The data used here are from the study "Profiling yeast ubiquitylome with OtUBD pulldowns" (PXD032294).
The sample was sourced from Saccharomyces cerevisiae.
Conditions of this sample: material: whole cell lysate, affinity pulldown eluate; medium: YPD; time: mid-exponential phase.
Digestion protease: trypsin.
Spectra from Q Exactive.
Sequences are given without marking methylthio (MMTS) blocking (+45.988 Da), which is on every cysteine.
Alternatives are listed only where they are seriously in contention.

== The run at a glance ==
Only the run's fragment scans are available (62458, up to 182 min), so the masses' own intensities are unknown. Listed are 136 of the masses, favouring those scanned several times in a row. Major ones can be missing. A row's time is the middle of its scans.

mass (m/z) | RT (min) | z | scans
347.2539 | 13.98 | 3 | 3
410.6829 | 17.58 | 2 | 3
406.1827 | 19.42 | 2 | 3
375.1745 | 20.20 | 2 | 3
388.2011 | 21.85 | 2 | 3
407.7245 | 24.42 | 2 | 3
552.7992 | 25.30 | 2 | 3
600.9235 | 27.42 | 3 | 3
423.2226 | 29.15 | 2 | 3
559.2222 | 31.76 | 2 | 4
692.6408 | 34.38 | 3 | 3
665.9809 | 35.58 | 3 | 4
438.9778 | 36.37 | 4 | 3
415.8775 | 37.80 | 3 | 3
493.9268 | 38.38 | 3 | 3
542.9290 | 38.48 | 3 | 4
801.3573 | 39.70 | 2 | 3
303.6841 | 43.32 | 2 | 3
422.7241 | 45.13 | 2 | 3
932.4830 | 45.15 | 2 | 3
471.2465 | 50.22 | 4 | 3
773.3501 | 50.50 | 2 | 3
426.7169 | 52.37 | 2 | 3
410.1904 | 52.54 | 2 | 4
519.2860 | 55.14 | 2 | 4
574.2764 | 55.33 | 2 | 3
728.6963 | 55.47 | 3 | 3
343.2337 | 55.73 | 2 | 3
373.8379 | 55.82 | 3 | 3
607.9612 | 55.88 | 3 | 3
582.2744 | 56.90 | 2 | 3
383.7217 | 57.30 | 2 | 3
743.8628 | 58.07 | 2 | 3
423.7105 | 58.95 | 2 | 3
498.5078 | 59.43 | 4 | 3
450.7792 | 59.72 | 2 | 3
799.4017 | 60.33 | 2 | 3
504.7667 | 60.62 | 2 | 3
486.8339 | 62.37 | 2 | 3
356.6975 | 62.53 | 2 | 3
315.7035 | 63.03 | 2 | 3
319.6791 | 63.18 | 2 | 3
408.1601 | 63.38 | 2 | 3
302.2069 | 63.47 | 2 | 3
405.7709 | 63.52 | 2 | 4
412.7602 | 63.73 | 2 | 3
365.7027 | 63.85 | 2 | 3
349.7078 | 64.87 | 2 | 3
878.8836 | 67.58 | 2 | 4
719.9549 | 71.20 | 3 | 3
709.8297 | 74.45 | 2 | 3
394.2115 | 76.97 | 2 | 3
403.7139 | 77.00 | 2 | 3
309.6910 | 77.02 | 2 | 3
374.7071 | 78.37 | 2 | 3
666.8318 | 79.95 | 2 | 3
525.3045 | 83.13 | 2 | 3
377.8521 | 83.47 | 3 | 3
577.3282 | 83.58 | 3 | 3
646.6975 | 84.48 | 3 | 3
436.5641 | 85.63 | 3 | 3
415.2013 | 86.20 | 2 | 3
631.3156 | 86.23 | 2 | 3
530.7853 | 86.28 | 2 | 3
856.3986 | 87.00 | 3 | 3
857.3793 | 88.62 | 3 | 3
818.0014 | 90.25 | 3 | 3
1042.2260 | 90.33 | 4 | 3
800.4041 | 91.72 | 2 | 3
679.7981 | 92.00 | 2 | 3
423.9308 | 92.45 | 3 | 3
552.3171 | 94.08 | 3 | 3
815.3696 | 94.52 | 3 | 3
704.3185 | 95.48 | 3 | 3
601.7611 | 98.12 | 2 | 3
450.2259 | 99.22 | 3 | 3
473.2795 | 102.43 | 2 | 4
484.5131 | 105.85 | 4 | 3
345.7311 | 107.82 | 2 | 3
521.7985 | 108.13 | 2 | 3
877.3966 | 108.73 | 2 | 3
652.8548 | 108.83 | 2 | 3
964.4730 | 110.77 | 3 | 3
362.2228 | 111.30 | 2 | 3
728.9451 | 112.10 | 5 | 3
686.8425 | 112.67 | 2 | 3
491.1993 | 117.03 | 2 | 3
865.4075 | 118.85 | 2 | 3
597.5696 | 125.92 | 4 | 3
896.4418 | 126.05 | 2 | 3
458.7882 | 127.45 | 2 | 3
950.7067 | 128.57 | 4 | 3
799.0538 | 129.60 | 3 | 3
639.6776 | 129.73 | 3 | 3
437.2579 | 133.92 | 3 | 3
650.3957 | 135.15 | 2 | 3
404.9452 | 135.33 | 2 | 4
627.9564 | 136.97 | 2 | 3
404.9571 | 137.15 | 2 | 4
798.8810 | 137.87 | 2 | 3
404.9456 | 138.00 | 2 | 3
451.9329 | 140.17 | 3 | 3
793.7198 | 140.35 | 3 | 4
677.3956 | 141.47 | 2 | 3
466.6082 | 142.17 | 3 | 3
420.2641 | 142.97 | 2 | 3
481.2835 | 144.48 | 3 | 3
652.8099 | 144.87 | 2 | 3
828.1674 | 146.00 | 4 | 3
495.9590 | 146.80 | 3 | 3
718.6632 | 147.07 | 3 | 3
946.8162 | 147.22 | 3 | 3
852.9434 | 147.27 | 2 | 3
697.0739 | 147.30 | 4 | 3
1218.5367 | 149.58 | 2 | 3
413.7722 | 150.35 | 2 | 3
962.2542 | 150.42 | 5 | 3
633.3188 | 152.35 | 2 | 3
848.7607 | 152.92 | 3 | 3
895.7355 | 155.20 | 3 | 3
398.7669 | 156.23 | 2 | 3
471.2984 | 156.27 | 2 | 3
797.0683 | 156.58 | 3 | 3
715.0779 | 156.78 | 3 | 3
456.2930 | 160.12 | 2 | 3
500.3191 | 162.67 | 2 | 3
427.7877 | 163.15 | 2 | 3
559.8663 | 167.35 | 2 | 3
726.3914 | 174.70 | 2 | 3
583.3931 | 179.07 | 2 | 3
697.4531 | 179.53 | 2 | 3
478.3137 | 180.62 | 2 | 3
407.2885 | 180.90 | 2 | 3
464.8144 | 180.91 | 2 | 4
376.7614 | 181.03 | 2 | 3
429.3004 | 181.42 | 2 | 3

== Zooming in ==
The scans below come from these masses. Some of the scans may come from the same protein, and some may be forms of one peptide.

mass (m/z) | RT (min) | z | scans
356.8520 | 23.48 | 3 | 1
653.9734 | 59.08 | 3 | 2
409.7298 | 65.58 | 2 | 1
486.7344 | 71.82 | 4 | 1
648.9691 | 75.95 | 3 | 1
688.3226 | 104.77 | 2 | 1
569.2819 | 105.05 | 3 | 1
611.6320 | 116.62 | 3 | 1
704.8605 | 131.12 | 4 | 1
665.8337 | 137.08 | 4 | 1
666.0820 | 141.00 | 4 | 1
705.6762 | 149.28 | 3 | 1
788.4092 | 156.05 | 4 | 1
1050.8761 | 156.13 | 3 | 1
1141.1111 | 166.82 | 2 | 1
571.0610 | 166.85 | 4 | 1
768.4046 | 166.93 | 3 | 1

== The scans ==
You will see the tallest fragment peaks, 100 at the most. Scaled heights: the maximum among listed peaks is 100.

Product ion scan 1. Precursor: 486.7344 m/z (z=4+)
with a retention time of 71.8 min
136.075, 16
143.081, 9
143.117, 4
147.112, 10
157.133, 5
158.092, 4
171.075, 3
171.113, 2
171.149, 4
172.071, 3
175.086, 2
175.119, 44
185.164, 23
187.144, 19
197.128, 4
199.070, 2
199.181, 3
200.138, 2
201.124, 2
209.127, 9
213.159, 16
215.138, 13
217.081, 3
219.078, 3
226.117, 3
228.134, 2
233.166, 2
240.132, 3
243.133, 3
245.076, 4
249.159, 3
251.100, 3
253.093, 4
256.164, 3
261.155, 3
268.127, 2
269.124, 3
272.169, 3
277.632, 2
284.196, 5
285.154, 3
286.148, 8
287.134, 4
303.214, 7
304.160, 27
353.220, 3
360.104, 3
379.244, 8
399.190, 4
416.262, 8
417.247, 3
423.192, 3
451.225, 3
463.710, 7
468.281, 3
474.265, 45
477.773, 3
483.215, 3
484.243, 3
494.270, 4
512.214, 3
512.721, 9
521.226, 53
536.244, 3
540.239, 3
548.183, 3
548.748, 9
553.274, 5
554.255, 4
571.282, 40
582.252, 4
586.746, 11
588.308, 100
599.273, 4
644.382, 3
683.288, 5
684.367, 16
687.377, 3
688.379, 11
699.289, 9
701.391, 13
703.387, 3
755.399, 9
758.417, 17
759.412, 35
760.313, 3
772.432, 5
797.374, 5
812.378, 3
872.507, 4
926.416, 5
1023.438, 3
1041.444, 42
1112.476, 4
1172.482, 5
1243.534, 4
Likeliest peptide: KIHDTSDEDMAINGLER - 0.99
Fragment annotation: 143.117: int(GL-CO), 158.092: y1-NH3, 171.113: int(GL), 172.071: int(NG), 175.119: y1, 199.070: int(DT-H2O), 200.138: int(IN-CO), 209.127: y3^2, 215.138: int(LE-CO), 217.081: int(DT), 228.134: int(IN), 243.133: int(LE), 245.076: int(DE), 253.093: int(HD), 285.154: int(ING), 286.148: y2-H2O, 287.134: y2-NH3, 304.160: y2, 360.104: int(DED), 379.244: b3, 399.190: b7^2, 417.247: y3, 463.710: b8^2, 474.265: y4, 494.270: b4, 521.226: b9^2, 571.282: y5-NH3, 586.746: b10^2, 588.308: y5, 684.367: y6-NH3, 701.391: y6, 755.399: y7-NH3, 772.432: y7, 797.374: b7, 926.416: b8, 1023.438: b9-H2O, 1041.444: b9, 1172.482: b10, 1243.534: b11

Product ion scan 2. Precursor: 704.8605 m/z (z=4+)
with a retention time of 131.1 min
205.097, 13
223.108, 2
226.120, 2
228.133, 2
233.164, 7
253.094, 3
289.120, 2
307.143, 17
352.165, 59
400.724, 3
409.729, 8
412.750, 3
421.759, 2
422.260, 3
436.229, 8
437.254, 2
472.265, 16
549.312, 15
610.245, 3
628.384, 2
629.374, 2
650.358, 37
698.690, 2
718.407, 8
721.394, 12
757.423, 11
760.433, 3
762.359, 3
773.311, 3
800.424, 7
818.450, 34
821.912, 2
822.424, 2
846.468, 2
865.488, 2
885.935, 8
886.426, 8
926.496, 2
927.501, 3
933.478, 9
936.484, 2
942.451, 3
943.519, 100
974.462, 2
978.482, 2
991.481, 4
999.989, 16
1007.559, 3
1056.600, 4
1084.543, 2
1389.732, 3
Likeliest peptide: RKTLEEINELYHDEIDPATLNFR - 0.90
Fragment annotation: 400.724: y7-H2O^2, 409.729: y7^2, 436.229: y3, 549.312: y4, 650.358: y5, 721.394: y6, 757.423: b6, 818.450: y7, 885.935: b14^2, 933.478: y8, 991.481: b16-NH3^2, 999.989: b16^2, 1389.732: b11

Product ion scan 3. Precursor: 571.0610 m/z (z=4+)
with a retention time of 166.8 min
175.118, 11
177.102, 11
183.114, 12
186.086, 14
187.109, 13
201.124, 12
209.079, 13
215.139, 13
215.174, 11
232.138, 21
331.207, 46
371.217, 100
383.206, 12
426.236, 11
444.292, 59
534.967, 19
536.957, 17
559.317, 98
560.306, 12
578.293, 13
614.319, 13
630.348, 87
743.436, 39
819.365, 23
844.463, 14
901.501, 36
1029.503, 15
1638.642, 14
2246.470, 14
Likeliest peptide: VSTSVGTVIGQFGFGTLADIVGR - 0.90
Fragment annotation: 175.118: y1, 183.114: int(TV-H2O), 186.086: int(GQ), 187.109: b2, 201.124: int(TV), 215.139: int(TL), 232.138: y2, 331.207: y3, 444.292: y4, 559.317: y5, 614.319: b7-H2O, 630.348: y6, 743.436: y7, 844.463: b9, 901.501: b10

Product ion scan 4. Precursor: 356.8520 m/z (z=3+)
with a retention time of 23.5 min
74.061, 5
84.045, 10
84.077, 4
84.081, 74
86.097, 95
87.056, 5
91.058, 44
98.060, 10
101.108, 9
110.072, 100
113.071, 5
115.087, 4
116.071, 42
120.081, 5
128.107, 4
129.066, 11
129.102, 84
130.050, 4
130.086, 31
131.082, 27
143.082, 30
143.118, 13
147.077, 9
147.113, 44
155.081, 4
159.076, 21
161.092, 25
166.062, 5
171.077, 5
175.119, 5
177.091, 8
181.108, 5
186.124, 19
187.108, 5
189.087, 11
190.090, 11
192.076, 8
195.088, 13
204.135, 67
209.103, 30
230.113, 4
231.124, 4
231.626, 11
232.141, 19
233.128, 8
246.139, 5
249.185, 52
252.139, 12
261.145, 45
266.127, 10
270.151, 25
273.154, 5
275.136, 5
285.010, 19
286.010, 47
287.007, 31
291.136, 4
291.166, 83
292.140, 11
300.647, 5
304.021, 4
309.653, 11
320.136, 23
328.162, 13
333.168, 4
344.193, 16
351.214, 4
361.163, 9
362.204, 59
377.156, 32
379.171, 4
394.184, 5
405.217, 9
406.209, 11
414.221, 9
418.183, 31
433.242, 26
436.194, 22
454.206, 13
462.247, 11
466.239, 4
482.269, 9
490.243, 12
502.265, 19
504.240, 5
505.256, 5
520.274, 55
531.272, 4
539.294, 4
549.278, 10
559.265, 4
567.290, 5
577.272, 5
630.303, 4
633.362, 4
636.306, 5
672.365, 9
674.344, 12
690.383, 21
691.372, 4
Likeliest peptide: ST[Dehydrated]AHGISAASGK - 0.65; alternatively S[Dehydrated]TAHGISAASGK - 0.05
Positional isomers that this scan does not fully resolve.
Fragment annotation (top candidate): 74.061: y1^2, 84.081: K-NH3 immonium, 86.097: L/I immonium, 101.108: K immonium, 110.072: H immonium, 129.102: y1-H2O, 130.086: y1-NH3, 131.082: int(SA-CO), 143.082: a2, 147.113: y1, 155.081: int(T[Dehydrated]A), 159.076: int(SA), 171.077: b2, 181.108: int(AH-CO), 186.124: y2-H2O, 187.108: y2-NH3, 190.090: b4^2, 195.088: int(HG), 204.135: y2, 209.103: int(AH), 230.113: int(SAA), 266.127: int(AHG), 273.154: y3-H2O, 291.166: y3, 292.140: int(T[Dehydrated]AH), 309.653: b7-H2O^2, 344.193: y4-H2O, 361.163: b4-H2O, 362.204: y4, 379.171: b4, 405.217: y9-H2O^2, 414.221: y9^2, 418.183: b5-H2O, 433.242: y5, 436.194: b5, 502.265: y6-H2O, 520.274: y6, 531.272: b6-H2O, 549.278: b6, 633.362: y7, 636.306: b7, 672.365: y8-H2O, 690.383: y8

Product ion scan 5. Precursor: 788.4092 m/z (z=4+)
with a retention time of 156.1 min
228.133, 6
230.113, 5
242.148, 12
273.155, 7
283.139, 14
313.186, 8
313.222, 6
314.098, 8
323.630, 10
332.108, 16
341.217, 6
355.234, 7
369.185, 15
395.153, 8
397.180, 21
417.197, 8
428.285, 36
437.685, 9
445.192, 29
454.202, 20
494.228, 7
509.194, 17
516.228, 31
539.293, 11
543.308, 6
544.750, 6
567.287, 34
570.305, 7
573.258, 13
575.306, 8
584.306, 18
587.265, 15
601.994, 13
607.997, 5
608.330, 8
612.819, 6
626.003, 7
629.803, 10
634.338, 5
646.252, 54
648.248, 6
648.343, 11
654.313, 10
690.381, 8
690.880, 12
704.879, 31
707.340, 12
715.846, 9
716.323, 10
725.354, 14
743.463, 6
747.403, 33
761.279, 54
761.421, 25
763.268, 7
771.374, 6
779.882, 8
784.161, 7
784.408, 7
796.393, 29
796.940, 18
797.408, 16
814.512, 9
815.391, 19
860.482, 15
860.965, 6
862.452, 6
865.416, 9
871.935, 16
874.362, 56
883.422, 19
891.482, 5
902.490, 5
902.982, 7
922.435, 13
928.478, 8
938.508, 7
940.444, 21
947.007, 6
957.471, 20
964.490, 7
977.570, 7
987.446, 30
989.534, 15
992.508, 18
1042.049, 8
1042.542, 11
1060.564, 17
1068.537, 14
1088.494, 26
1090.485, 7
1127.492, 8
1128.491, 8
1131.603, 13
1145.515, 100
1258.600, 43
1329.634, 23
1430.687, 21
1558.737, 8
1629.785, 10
Likeliest peptide: STAHGISAASGKVGAIIAQTALGTLIDHNCAR - 0.99
Fragment annotation: 228.133: int(VGA), 230.113: int(QT), 242.148: int(GAI), 273.155: int(SGK), 313.186: int(IAQ), 323.630: y5^2, 341.217: int(VGAI), 355.234: int(GAII), 369.185: a4, 395.153: y3, 397.180: b4, 437.685: y7^2, 454.202: b5, 494.228: y8^2, 509.194: y4, 539.293: a6, 544.750: y9^2, 567.287: b6, 573.258: y10^2, 575.306: b13-H2O^2, 584.306: b13^2, 607.997: b20^3, 608.330: b20^3+i, 612.819: b14^2, 629.803: y11^2, 646.252: y5, 648.343: b15^2, 654.313: b7, 704.879: b16^2, 707.340: b8-H2O, 715.846: y13^2, 725.354: b8, 761.279: y6, 761.421: b17^2, 779.882: y14^2, 796.393: b9, 796.940: b18^2, 815.391: y15^2, 860.965: b19^2, 865.416: b10-H2O, 871.935: y16^2, 874.362: y7, 883.422: b10, 902.490: b20-H2O^2, 902.982: b20-NH3^2, 922.435: b11-H2O, 928.478: y17^2, 940.444: b11, 947.007: b21^2, 964.490: y29^3, 987.446: y8, 992.508: y19^2, 1042.049: y20^2, 1042.542: y20^2+i, 1068.537: b12, 1088.494: y9, 1127.492: y10-H2O, 1128.491: y10-NH3, 1145.515: y10, 1258.600: y11, 1329.634: y12, 1430.687: y13, 1558.737: y14, 1629.785: y15

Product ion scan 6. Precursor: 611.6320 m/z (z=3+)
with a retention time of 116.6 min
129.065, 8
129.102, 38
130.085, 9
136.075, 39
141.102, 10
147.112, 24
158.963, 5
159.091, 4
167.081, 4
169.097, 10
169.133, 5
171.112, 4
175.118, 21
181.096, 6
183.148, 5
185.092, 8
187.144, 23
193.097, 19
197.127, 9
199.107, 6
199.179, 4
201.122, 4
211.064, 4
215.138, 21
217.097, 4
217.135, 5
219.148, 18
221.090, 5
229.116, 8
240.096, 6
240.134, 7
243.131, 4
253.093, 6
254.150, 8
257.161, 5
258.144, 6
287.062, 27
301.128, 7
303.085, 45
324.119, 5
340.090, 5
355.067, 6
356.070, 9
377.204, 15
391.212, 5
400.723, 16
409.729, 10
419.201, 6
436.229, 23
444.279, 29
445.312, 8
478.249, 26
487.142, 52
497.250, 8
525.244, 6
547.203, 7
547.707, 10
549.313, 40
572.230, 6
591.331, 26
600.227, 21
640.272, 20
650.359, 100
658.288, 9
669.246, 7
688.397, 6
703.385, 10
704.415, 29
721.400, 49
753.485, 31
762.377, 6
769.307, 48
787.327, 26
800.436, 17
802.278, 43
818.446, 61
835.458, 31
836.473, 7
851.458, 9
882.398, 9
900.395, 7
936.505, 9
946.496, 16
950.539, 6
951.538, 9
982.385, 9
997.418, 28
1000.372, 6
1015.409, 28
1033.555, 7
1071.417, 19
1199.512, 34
Compared with scan 2, the neutral mass is about 983.54 Da lighter. The peaks in common include that scan's y3, y4, y5, y6, y7 and y7^2.
Likeliest peptide: ELYHDEIDPATLNFR - 0.99
Fragment annotation: 136.075: Y immonium, 175.118: y1, 215.138: a2, 243.131: b2, 400.723: y7-H2O^2, 409.729: y7^2, 419.201: y3-NH3, 436.229: y3, 525.244: b4-H2O, 549.313: y4, 640.272: b5-H2O, 650.359: y5, 658.288: b5, 703.385: y6-H2O, 721.400: y6, 769.307: b6-H2O, 787.327: b6, 800.436: y7-H2O, 818.446: y7, 882.398: b7-H2O, 900.395: b7, 997.418: b8-H2O

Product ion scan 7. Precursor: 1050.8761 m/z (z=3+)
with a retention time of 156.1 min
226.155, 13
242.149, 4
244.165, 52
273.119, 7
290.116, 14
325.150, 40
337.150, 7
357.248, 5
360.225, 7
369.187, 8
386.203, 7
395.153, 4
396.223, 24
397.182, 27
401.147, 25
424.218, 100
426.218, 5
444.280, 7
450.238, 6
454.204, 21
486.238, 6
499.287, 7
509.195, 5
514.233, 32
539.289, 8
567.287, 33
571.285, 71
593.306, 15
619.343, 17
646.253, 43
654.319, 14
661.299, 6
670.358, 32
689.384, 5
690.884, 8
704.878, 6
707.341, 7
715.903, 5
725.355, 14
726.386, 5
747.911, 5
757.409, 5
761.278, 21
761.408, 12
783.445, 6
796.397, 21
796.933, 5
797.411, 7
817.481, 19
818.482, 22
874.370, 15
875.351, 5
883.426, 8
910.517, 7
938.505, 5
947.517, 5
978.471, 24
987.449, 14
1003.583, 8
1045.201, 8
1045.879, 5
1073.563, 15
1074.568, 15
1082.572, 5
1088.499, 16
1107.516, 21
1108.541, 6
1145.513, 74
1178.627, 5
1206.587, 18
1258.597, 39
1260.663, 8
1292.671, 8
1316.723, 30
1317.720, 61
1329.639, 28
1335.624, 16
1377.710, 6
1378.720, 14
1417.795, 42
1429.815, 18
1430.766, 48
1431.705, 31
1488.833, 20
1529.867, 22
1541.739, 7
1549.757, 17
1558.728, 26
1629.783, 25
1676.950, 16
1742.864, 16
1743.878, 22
Same neutral mass as scan 5, in a different charge state and at about the same time. Shared peaks include that scan's y7, y8, y9, y10, y11, y12, y14 and y15.
Likeliest peptide: STAHGISAASGKVGAIIAQTALGTLIDHNCAR - 0.99
Fragment annotation: 242.149: int(GAI), 369.187: a4, 395.153: y3, 397.182: b4, 454.204: b5, 509.195: y4, 539.289: a6, 567.287: b6, 646.253: y5, 654.319: b7, 704.878: b16^2, 707.341: b8-H2O, 725.355: b8, 761.278: y6, 796.397: b9, 796.933: b18^2, 874.370: y7, 883.426: b10, 938.505: b21-NH3^2, 987.449: y8, 1045.201: precursor-NH3^3, 1082.572: b24^2, 1088.499: y9, 1145.513: y10, 1258.597: y11, 1292.671: y26^2, 1329.639: y12, 1377.710: y28^2, 1378.720: b29^2, 1558.728: y14, 1629.783: y15, 1742.864: y16, 1743.878: y16+i

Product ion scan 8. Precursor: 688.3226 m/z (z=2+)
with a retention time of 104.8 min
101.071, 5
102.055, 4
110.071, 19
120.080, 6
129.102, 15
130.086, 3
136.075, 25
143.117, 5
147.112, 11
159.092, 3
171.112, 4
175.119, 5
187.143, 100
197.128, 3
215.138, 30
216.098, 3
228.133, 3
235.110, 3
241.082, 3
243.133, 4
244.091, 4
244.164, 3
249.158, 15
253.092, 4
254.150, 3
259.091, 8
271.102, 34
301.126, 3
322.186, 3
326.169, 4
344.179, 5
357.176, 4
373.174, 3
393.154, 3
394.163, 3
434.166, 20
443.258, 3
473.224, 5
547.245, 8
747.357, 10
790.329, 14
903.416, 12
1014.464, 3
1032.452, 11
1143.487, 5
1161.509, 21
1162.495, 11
Likeliest peptide: TLEEINELYHD - 0.99
Fragment annotation: 102.055: E immonium, 110.071: H immonium, 136.075: Y immonium, 187.143: a2, 197.128: b2-H2O, 215.138: b2, 216.098: int(NE-CO), 228.133: int(IN), 241.082: int(EE-H2O), 243.133: int(LE), 244.091: int(NE), 253.092: y2-H2O, 259.091: int(EE), 271.102: y2, 301.126: int(YH), 326.169: b3-H2O, 344.179: b3, 357.176: int(EIN), 434.166: y3, 473.224: b4, 547.245: y4, 790.329: y6, 903.416: y7, 1014.464: y8-H2O, 1032.452: y8, 1143.487: y9-H2O, 1161.509: y9

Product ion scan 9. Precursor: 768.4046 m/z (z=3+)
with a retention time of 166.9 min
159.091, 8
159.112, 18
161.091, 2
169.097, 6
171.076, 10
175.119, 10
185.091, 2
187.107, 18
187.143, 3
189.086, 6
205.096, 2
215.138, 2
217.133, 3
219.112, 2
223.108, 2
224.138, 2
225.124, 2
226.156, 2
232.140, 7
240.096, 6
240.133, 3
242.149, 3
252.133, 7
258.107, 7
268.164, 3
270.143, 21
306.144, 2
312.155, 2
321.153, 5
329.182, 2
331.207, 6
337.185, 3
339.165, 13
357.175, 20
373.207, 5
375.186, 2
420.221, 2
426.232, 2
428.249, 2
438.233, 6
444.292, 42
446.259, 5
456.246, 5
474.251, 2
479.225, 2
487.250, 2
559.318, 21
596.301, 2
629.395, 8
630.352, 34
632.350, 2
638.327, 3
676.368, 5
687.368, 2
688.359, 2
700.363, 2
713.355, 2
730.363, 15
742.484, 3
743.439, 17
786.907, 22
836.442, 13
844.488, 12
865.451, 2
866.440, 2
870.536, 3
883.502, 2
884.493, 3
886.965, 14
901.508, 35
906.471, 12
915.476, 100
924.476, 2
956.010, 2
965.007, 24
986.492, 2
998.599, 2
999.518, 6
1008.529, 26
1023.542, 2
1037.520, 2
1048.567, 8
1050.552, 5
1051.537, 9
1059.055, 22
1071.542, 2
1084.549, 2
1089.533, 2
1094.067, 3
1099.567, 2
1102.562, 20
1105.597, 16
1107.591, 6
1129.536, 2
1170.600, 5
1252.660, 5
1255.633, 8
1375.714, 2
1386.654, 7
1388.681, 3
Likeliest peptide: unassigned

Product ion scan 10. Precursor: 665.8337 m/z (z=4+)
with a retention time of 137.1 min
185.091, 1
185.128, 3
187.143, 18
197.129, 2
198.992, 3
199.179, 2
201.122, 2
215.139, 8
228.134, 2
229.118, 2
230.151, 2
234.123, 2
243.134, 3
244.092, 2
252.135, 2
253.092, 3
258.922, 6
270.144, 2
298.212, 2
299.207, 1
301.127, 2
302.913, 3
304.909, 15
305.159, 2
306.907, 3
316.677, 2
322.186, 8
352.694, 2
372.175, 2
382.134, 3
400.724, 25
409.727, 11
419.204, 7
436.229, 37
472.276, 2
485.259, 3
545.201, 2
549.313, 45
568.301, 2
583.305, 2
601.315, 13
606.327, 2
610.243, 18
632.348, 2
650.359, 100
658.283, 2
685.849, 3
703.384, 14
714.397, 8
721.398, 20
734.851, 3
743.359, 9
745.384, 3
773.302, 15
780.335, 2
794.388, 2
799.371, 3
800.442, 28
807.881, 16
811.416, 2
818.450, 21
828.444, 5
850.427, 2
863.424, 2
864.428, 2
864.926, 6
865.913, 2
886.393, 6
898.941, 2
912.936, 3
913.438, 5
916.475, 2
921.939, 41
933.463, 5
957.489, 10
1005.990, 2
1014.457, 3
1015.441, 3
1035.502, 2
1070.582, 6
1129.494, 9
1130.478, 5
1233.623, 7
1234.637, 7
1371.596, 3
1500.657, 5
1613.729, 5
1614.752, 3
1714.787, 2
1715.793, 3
Compared with scan 2, this peptide measures about 156.11 Da lighter. Recurring here: that scan's y3, y4, y5, y6, y7, y7^2 and y8. Moved by the same mass, divided by the ion's charge: scan 2's b6 to 601.315 (b5 here), b11 to 1233.623 (b10 here), b14^2 to 807.881 (b13^2 here), b16^2 to 921.939 (b15^2 here).
Likeliest peptide: KTLEEINELYHDEIDPATLNFR - 0.99
Fragment annotation: 187.143: int(TL-CO), 197.129: int(TL-H2O), 201.122: int(ID-CO), 215.139: int(TL), 228.134: int(IN), 229.118: int(ID), 230.151: b2, 243.134: int(LE), 244.092: int(NE), 252.135: int(PAT-H2O), 253.092: int(HD), 270.144: int(PAT), 301.127: int(YH), 305.159: y2-NH3, 316.677: y5-H2O^2, 322.186: y2, 352.694: y6-NH3^2, 372.175: int(LEE), 382.134: int(HDE), 400.724: y7-H2O^2, 409.727: y7^2, 419.204: y3-NH3, 436.229: y3, 472.276: b4, 485.259: int(LEEI), 545.201: int(YHDE), 549.313: y4, 583.305: b5-H2O, 601.315: b5, 632.348: y5-H2O, 650.359: y5, 685.849: b11^2, 703.384: y6-H2O, 714.397: b6, 721.398: y6, 734.851: b12-NH3^2, 743.359: b12^2, 799.371: b13-NH3^2, 800.442: y7-H2O, 807.881: b13^2, 811.416: b7-NH3, 818.450: y7, 828.444: b7, 864.428: b14^2, 912.936: b15-H2O^2, 913.438: b15-NH3^2, 921.939: b15^2, 933.463: y8, 957.489: b8, 1005.990: b17^2, 1070.582: b9, 1233.623: b10, 1234.637: b10+i, 1614.752: b13

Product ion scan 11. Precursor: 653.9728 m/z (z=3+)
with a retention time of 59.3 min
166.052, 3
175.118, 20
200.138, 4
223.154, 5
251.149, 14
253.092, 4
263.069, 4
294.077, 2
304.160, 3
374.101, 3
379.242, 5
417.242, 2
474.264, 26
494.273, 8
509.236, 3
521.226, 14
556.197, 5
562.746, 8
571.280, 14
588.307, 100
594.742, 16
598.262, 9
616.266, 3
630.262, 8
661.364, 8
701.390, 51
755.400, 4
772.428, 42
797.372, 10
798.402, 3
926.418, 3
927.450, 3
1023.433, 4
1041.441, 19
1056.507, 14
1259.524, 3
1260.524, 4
Compared with scan 1, this peptide measures about 15.99 Da heavier. The peaks in common include that scan's b9^2, y1, y2, y3, y4, y5, y6 and y7. Shifted by that mass, divided by the ion's charge: scan 1's b10^2 to 594.742, b11 to 1259.524.
Likeliest peptide: KIHDTSDEDM[Oxidation]AINGLER - 0.99
Fragment annotation: 175.118: y1, 223.154: int(IH-CO), 251.149: int(IH), 253.092: int(HD), 263.069: int(DM[Oxidation]), 304.160: y2, 379.242: b3, 417.242: y3, 474.264: y4, 494.273: b4, 509.236: y9-NH3^2, 521.226: b9^2, 571.280: y5-NH3, 588.307: y5, 594.742: b10^2, 630.262: b11^2, 701.390: y6, 755.400: y7-NH3, 772.428: y7, 797.372: b7, 926.418: b8, 1023.433: b9-H2O, 1041.441: b9, 1259.524: b11, 1260.524: b11+i

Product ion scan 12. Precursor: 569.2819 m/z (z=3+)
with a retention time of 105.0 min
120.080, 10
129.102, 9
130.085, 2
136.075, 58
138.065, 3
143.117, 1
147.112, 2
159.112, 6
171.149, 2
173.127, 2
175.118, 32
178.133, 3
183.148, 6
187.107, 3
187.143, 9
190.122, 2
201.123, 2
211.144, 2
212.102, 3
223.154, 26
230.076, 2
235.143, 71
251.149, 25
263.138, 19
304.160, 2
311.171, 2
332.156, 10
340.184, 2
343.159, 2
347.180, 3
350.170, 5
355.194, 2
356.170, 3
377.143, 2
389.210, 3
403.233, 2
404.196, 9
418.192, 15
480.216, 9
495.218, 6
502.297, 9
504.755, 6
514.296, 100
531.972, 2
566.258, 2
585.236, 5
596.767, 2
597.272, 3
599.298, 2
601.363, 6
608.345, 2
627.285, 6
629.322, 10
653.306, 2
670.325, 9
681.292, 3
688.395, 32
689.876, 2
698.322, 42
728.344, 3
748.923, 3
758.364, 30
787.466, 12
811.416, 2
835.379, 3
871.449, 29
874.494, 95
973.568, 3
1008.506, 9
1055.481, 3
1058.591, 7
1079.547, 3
Likeliest peptide: HLNDFAHIEDPLER - 0.99
Fragment annotation: 120.080: F immonium, 175.118: y1, 183.148: int(PL-CO), 211.144: int(PL), 223.154: a2, 230.076: int(ND), 251.149: b2, 304.160: y2, 340.184: int(PLE), 343.159: int(LND), 347.180: b3-H2O, 356.170: int(FAH), 377.143: int(NDF), 418.192: b7^2, 480.216: b4, 495.218: int(HIED), 504.755: y8^2, 514.296: y4, 596.767: b10^2, 597.272: b10^2+i, 627.285: b5, 629.322: y5, 670.325: a6, 681.292: b6-NH3, 698.322: b6, 728.344: y12^2, 758.364: y6, 835.379: b7, 871.449: y7, 1008.506: y8, 1079.547: y9

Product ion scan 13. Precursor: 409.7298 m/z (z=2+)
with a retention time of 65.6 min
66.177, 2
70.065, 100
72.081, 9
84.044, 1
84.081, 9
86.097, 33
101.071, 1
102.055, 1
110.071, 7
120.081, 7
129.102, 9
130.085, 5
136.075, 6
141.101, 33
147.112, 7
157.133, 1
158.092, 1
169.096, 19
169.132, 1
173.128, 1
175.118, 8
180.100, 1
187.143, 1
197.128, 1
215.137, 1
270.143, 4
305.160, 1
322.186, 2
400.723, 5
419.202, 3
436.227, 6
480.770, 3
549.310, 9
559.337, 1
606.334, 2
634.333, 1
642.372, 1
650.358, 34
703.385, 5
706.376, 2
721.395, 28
Against scan 6, this peptide measures about 1014.43 Da lighter. The peaks in common include that scan's y1, y3, y4, y5 and y6.
Likeliest peptide: PATLNFR - 0.99
Fragment annotation: 70.065: P immonium, 86.097: L/I immonium, 120.081: F immonium, 141.101: a2, 158.092: y1-NH3, 169.096: b2, 175.118: y1, 187.143: int(TL-CO), 197.128: int(TL-H2O), 215.137: int(TL), 270.143: b3, 305.160: y2-NH3, 322.186: y2, 400.723: precursor-H2O^2, 419.202: y3-NH3, 436.227: y3, 549.310: y4, 650.358: y5, 703.385: y6-H2O, 721.395: y6

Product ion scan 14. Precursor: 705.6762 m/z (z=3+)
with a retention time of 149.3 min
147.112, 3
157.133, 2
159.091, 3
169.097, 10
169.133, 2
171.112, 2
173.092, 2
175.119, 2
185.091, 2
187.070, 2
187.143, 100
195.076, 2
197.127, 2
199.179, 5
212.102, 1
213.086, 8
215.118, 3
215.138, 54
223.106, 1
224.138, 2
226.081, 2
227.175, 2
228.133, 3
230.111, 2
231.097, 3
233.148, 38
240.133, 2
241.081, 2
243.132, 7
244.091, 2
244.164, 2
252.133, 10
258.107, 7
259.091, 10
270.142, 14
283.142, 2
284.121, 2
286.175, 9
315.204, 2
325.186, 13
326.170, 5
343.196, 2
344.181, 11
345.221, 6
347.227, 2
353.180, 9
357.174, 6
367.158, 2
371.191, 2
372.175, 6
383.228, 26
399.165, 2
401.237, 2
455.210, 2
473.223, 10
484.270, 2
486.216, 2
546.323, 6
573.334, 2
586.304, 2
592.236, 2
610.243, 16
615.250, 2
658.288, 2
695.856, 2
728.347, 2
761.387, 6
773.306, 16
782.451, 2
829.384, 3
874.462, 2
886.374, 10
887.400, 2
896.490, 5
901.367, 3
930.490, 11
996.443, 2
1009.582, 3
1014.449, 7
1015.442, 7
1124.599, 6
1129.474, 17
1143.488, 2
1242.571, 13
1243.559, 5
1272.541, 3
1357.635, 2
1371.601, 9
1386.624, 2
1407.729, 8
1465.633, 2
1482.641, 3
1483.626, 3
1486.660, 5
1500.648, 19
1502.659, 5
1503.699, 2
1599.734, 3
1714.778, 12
Against scan 8, this peptide measures about 739.38 Da heavier. Shared peaks include scan 8's b2, b3 and b4.
Likeliest peptide: TLEEINELYHDEIDPATL - 0.99
Fragment annotation: 169.097: int(PA), 173.092: int(AT), 185.091: int(DP-CO), 187.143: a2, 197.127: b2-H2O, 213.086: int(DP), 215.138: b2, 226.081: int(NE-H2O), 228.133: int(IN), 231.097: int(EE-CO), 233.148: y2, 241.081: int(EE-H2O), 243.132: int(LE), 244.091: int(NE), 252.133: int(PAT-H2O), 259.091: int(EE), 270.142: int(PAT), 284.121: int(DPA), 286.175: y3-H2O, 326.170: b3-H2O, 344.181: b3, 357.174: int(EIN), 372.175: int(LEE), 383.228: y4-H2O, 401.237: y4, 455.210: b4-H2O, 473.223: b4, 486.216: int(EEIN), 586.304: b5, 829.384: b7, 1357.635: b11, 1486.660: b12, 1599.734: b13, 1714.778: b14

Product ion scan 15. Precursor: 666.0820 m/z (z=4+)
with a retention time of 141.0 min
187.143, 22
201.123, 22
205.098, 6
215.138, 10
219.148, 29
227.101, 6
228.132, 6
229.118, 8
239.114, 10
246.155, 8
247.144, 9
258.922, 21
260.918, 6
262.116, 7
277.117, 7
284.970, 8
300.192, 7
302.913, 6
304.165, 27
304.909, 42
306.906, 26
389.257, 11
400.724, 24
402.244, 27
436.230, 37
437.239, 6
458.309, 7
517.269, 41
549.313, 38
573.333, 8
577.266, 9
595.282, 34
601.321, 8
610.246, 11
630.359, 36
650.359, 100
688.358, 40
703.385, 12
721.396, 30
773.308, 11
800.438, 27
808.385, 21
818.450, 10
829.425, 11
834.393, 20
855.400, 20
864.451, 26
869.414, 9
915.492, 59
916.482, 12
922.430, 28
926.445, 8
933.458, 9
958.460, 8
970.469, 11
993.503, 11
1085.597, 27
Relative to scan 10, the neutral mass is about 0.99 Da heavier. Recurring here: scan 10's b5, y3, y4, y5, y6 and y7. Shifted by that mass, divided by the ion's charge: that scan's b7 to 829.425, b13^2 to 808.385, b15^2 to 922.430.
Likeliest peptide: KTLEEIN[Deamidated]ELYHDEIDPATLNFR - 0.85
Fragment annotation: 400.724: y7-H2O^2, 436.230: y3, 549.313: y4, 601.321: b5, 650.359: y5, 703.385: y6-H2O, 721.396: y6, 800.438: y7-H2O, 808.385: b13^2, 818.450: y7, 829.425: b7, 922.430: b15^2, 958.460: b8

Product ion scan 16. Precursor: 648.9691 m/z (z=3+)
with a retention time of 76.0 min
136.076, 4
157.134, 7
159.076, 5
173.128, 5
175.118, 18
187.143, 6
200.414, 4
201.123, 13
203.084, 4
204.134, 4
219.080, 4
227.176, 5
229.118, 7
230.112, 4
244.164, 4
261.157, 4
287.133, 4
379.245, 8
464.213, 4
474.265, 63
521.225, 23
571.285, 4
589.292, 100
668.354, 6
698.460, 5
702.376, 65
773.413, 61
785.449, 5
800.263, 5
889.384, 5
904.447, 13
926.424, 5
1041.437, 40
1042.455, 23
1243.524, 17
Compared with scan 1, this peptide measures about 0.98 Da heavier. Shared peaks include that scan's b3, b8, b9, b9^2, b11, y1 and y4. Moved by the same mass: that scan's y5 to 589.292, y6 to 702.376, y7 to 773.413.
Likeliest peptide: KIHDTSDEDMAIN[Deamidated]GLER - 0.99
Fragment annotation: 175.118: y1, 201.123: int(IN[Deamidated]-CO), 203.084: int(MA), 229.118: int(IN[Deamidated]), 287.133: y2-NH3, 379.245: b3, 474.265: y4, 521.225: b9^2, 571.285: y5-H2O, 589.292: y5, 702.376: y6, 773.413: y7, 904.447: y8, 926.424: b8, 1041.437: b9, 1243.524: b11

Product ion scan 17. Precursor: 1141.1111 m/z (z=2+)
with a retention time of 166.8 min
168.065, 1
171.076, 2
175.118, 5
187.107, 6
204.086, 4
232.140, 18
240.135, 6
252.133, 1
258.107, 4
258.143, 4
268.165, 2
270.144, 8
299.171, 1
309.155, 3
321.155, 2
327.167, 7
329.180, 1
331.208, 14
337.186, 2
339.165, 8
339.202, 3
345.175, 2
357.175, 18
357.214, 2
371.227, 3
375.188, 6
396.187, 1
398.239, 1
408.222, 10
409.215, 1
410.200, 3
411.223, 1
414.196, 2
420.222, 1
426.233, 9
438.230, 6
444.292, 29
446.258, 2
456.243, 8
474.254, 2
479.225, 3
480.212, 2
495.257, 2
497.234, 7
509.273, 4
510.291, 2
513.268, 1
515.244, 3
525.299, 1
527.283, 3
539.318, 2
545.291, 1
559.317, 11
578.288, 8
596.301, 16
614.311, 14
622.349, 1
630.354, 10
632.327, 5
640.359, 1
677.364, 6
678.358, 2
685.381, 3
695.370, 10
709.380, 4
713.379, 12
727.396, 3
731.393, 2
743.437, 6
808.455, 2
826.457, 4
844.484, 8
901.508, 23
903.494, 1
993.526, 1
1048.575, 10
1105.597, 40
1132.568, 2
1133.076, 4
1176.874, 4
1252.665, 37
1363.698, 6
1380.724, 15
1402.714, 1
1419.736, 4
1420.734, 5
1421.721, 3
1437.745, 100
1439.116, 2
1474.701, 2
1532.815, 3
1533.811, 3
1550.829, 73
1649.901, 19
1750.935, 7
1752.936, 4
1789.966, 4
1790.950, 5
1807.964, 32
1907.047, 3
The same neutral mass as scan 3, in a different charge state and at about the same time. Recurring here: scan 3's b10, y1, y2, y3, y4, y5, y6 and y7.
Likeliest peptide: VSTSVGTVIGQFGFGTLADIVGR - 0.99
Fragment annotation: 175.118: y1, 187.107: b2, 232.140: y2, 240.135: int(VGT-H2O), 258.143: int(VGT), 270.144: b3-H2O, 299.171: int(IGQ), 331.208: y3, 345.175: int(TSVG), 357.175: b4-H2O, 357.214: int(VGTV), 371.227: int(GTVI), 375.188: b4, 398.239: int(VIGQ), 444.292: y4, 446.258: a5, 456.243: b5-H2O, 474.254: b5, 513.268: b6-H2O, 559.317: y5, 614.311: b7-H2O, 630.354: y6, 632.327: b7, 713.379: b8-H2O, 731.393: b8, 743.437: y7, 826.457: b9-H2O, 844.484: b9, 901.508: b10, 1048.575: y10, 1105.597: y11, 1252.665: y12, 1363.698: b14-NH3, 1380.724: b14, 1419.736: b15-H2O, 1420.734: b15-H2O+i, 1437.745: b15, 1532.815: y15-H2O, 1533.811: y15-NH3, 1550.829: y15, 1649.901: y16, 1750.935: y17, 1789.966: y18-H2O, 1790.950: y18-NH3, 1807.964: y18, 1907.047: y19

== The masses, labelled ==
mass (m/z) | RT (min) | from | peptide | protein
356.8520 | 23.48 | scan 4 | ST[Dehydrated]AHGISAASGK (uncertain) | PHO84, if the peptide is right
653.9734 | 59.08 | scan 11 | KIHDTSDEDM[Oxidation]AINGLER | PHO84
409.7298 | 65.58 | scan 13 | PATLNFR | PHO84
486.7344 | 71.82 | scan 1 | KIHDTSDEDMAINGLER | PHO84
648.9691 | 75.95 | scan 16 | KIHDTSDEDMAIN[Deamidated]GLER | PHO84
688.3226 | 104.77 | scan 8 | TLEEINELYHD | PHO84
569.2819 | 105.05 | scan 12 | HLNDFAHIEDPLER | PHO84
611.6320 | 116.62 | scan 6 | ELYHDEIDPATLNFR | PHO84
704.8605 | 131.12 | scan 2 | RKTLEEINELYHDEIDPATLNFR | PHO84
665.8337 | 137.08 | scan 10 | KTLEEINELYHDEIDPATLNFR | PHO84
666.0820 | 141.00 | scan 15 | KTLEEIN[Deamidated]ELYHDEIDPATLNFR | PHO84
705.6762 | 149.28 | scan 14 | TLEEINELYHDEIDPATL | PHO84
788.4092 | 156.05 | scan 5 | STAHGISAASGKVGAIIAQTALGTLIDHNCAR | PHO84
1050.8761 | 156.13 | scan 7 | STAHGISAASGKVGAIIAQTALGTLIDHNCAR | PHO84
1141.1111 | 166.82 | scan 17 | VSTSVGTVIGQFGFGTLADIVGR | PHO84
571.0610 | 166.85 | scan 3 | VSTSVGTVIGQFGFGTLADIVGR | PHO84
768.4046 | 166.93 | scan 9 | not assigned | -

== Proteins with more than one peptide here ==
- Scans 1, 2, 3, 5, 6, 7, 8, 10, 11, 12, 13, 14, 15, 16 and 17: 10 peptides of Inorganic phosphate transporter PHO84 (PHO84, P25297). These scans cover residues 32-45, 109-131, 298-314, 481-512 and 547-569 of its 587 residues. Scan 4 may belong here too.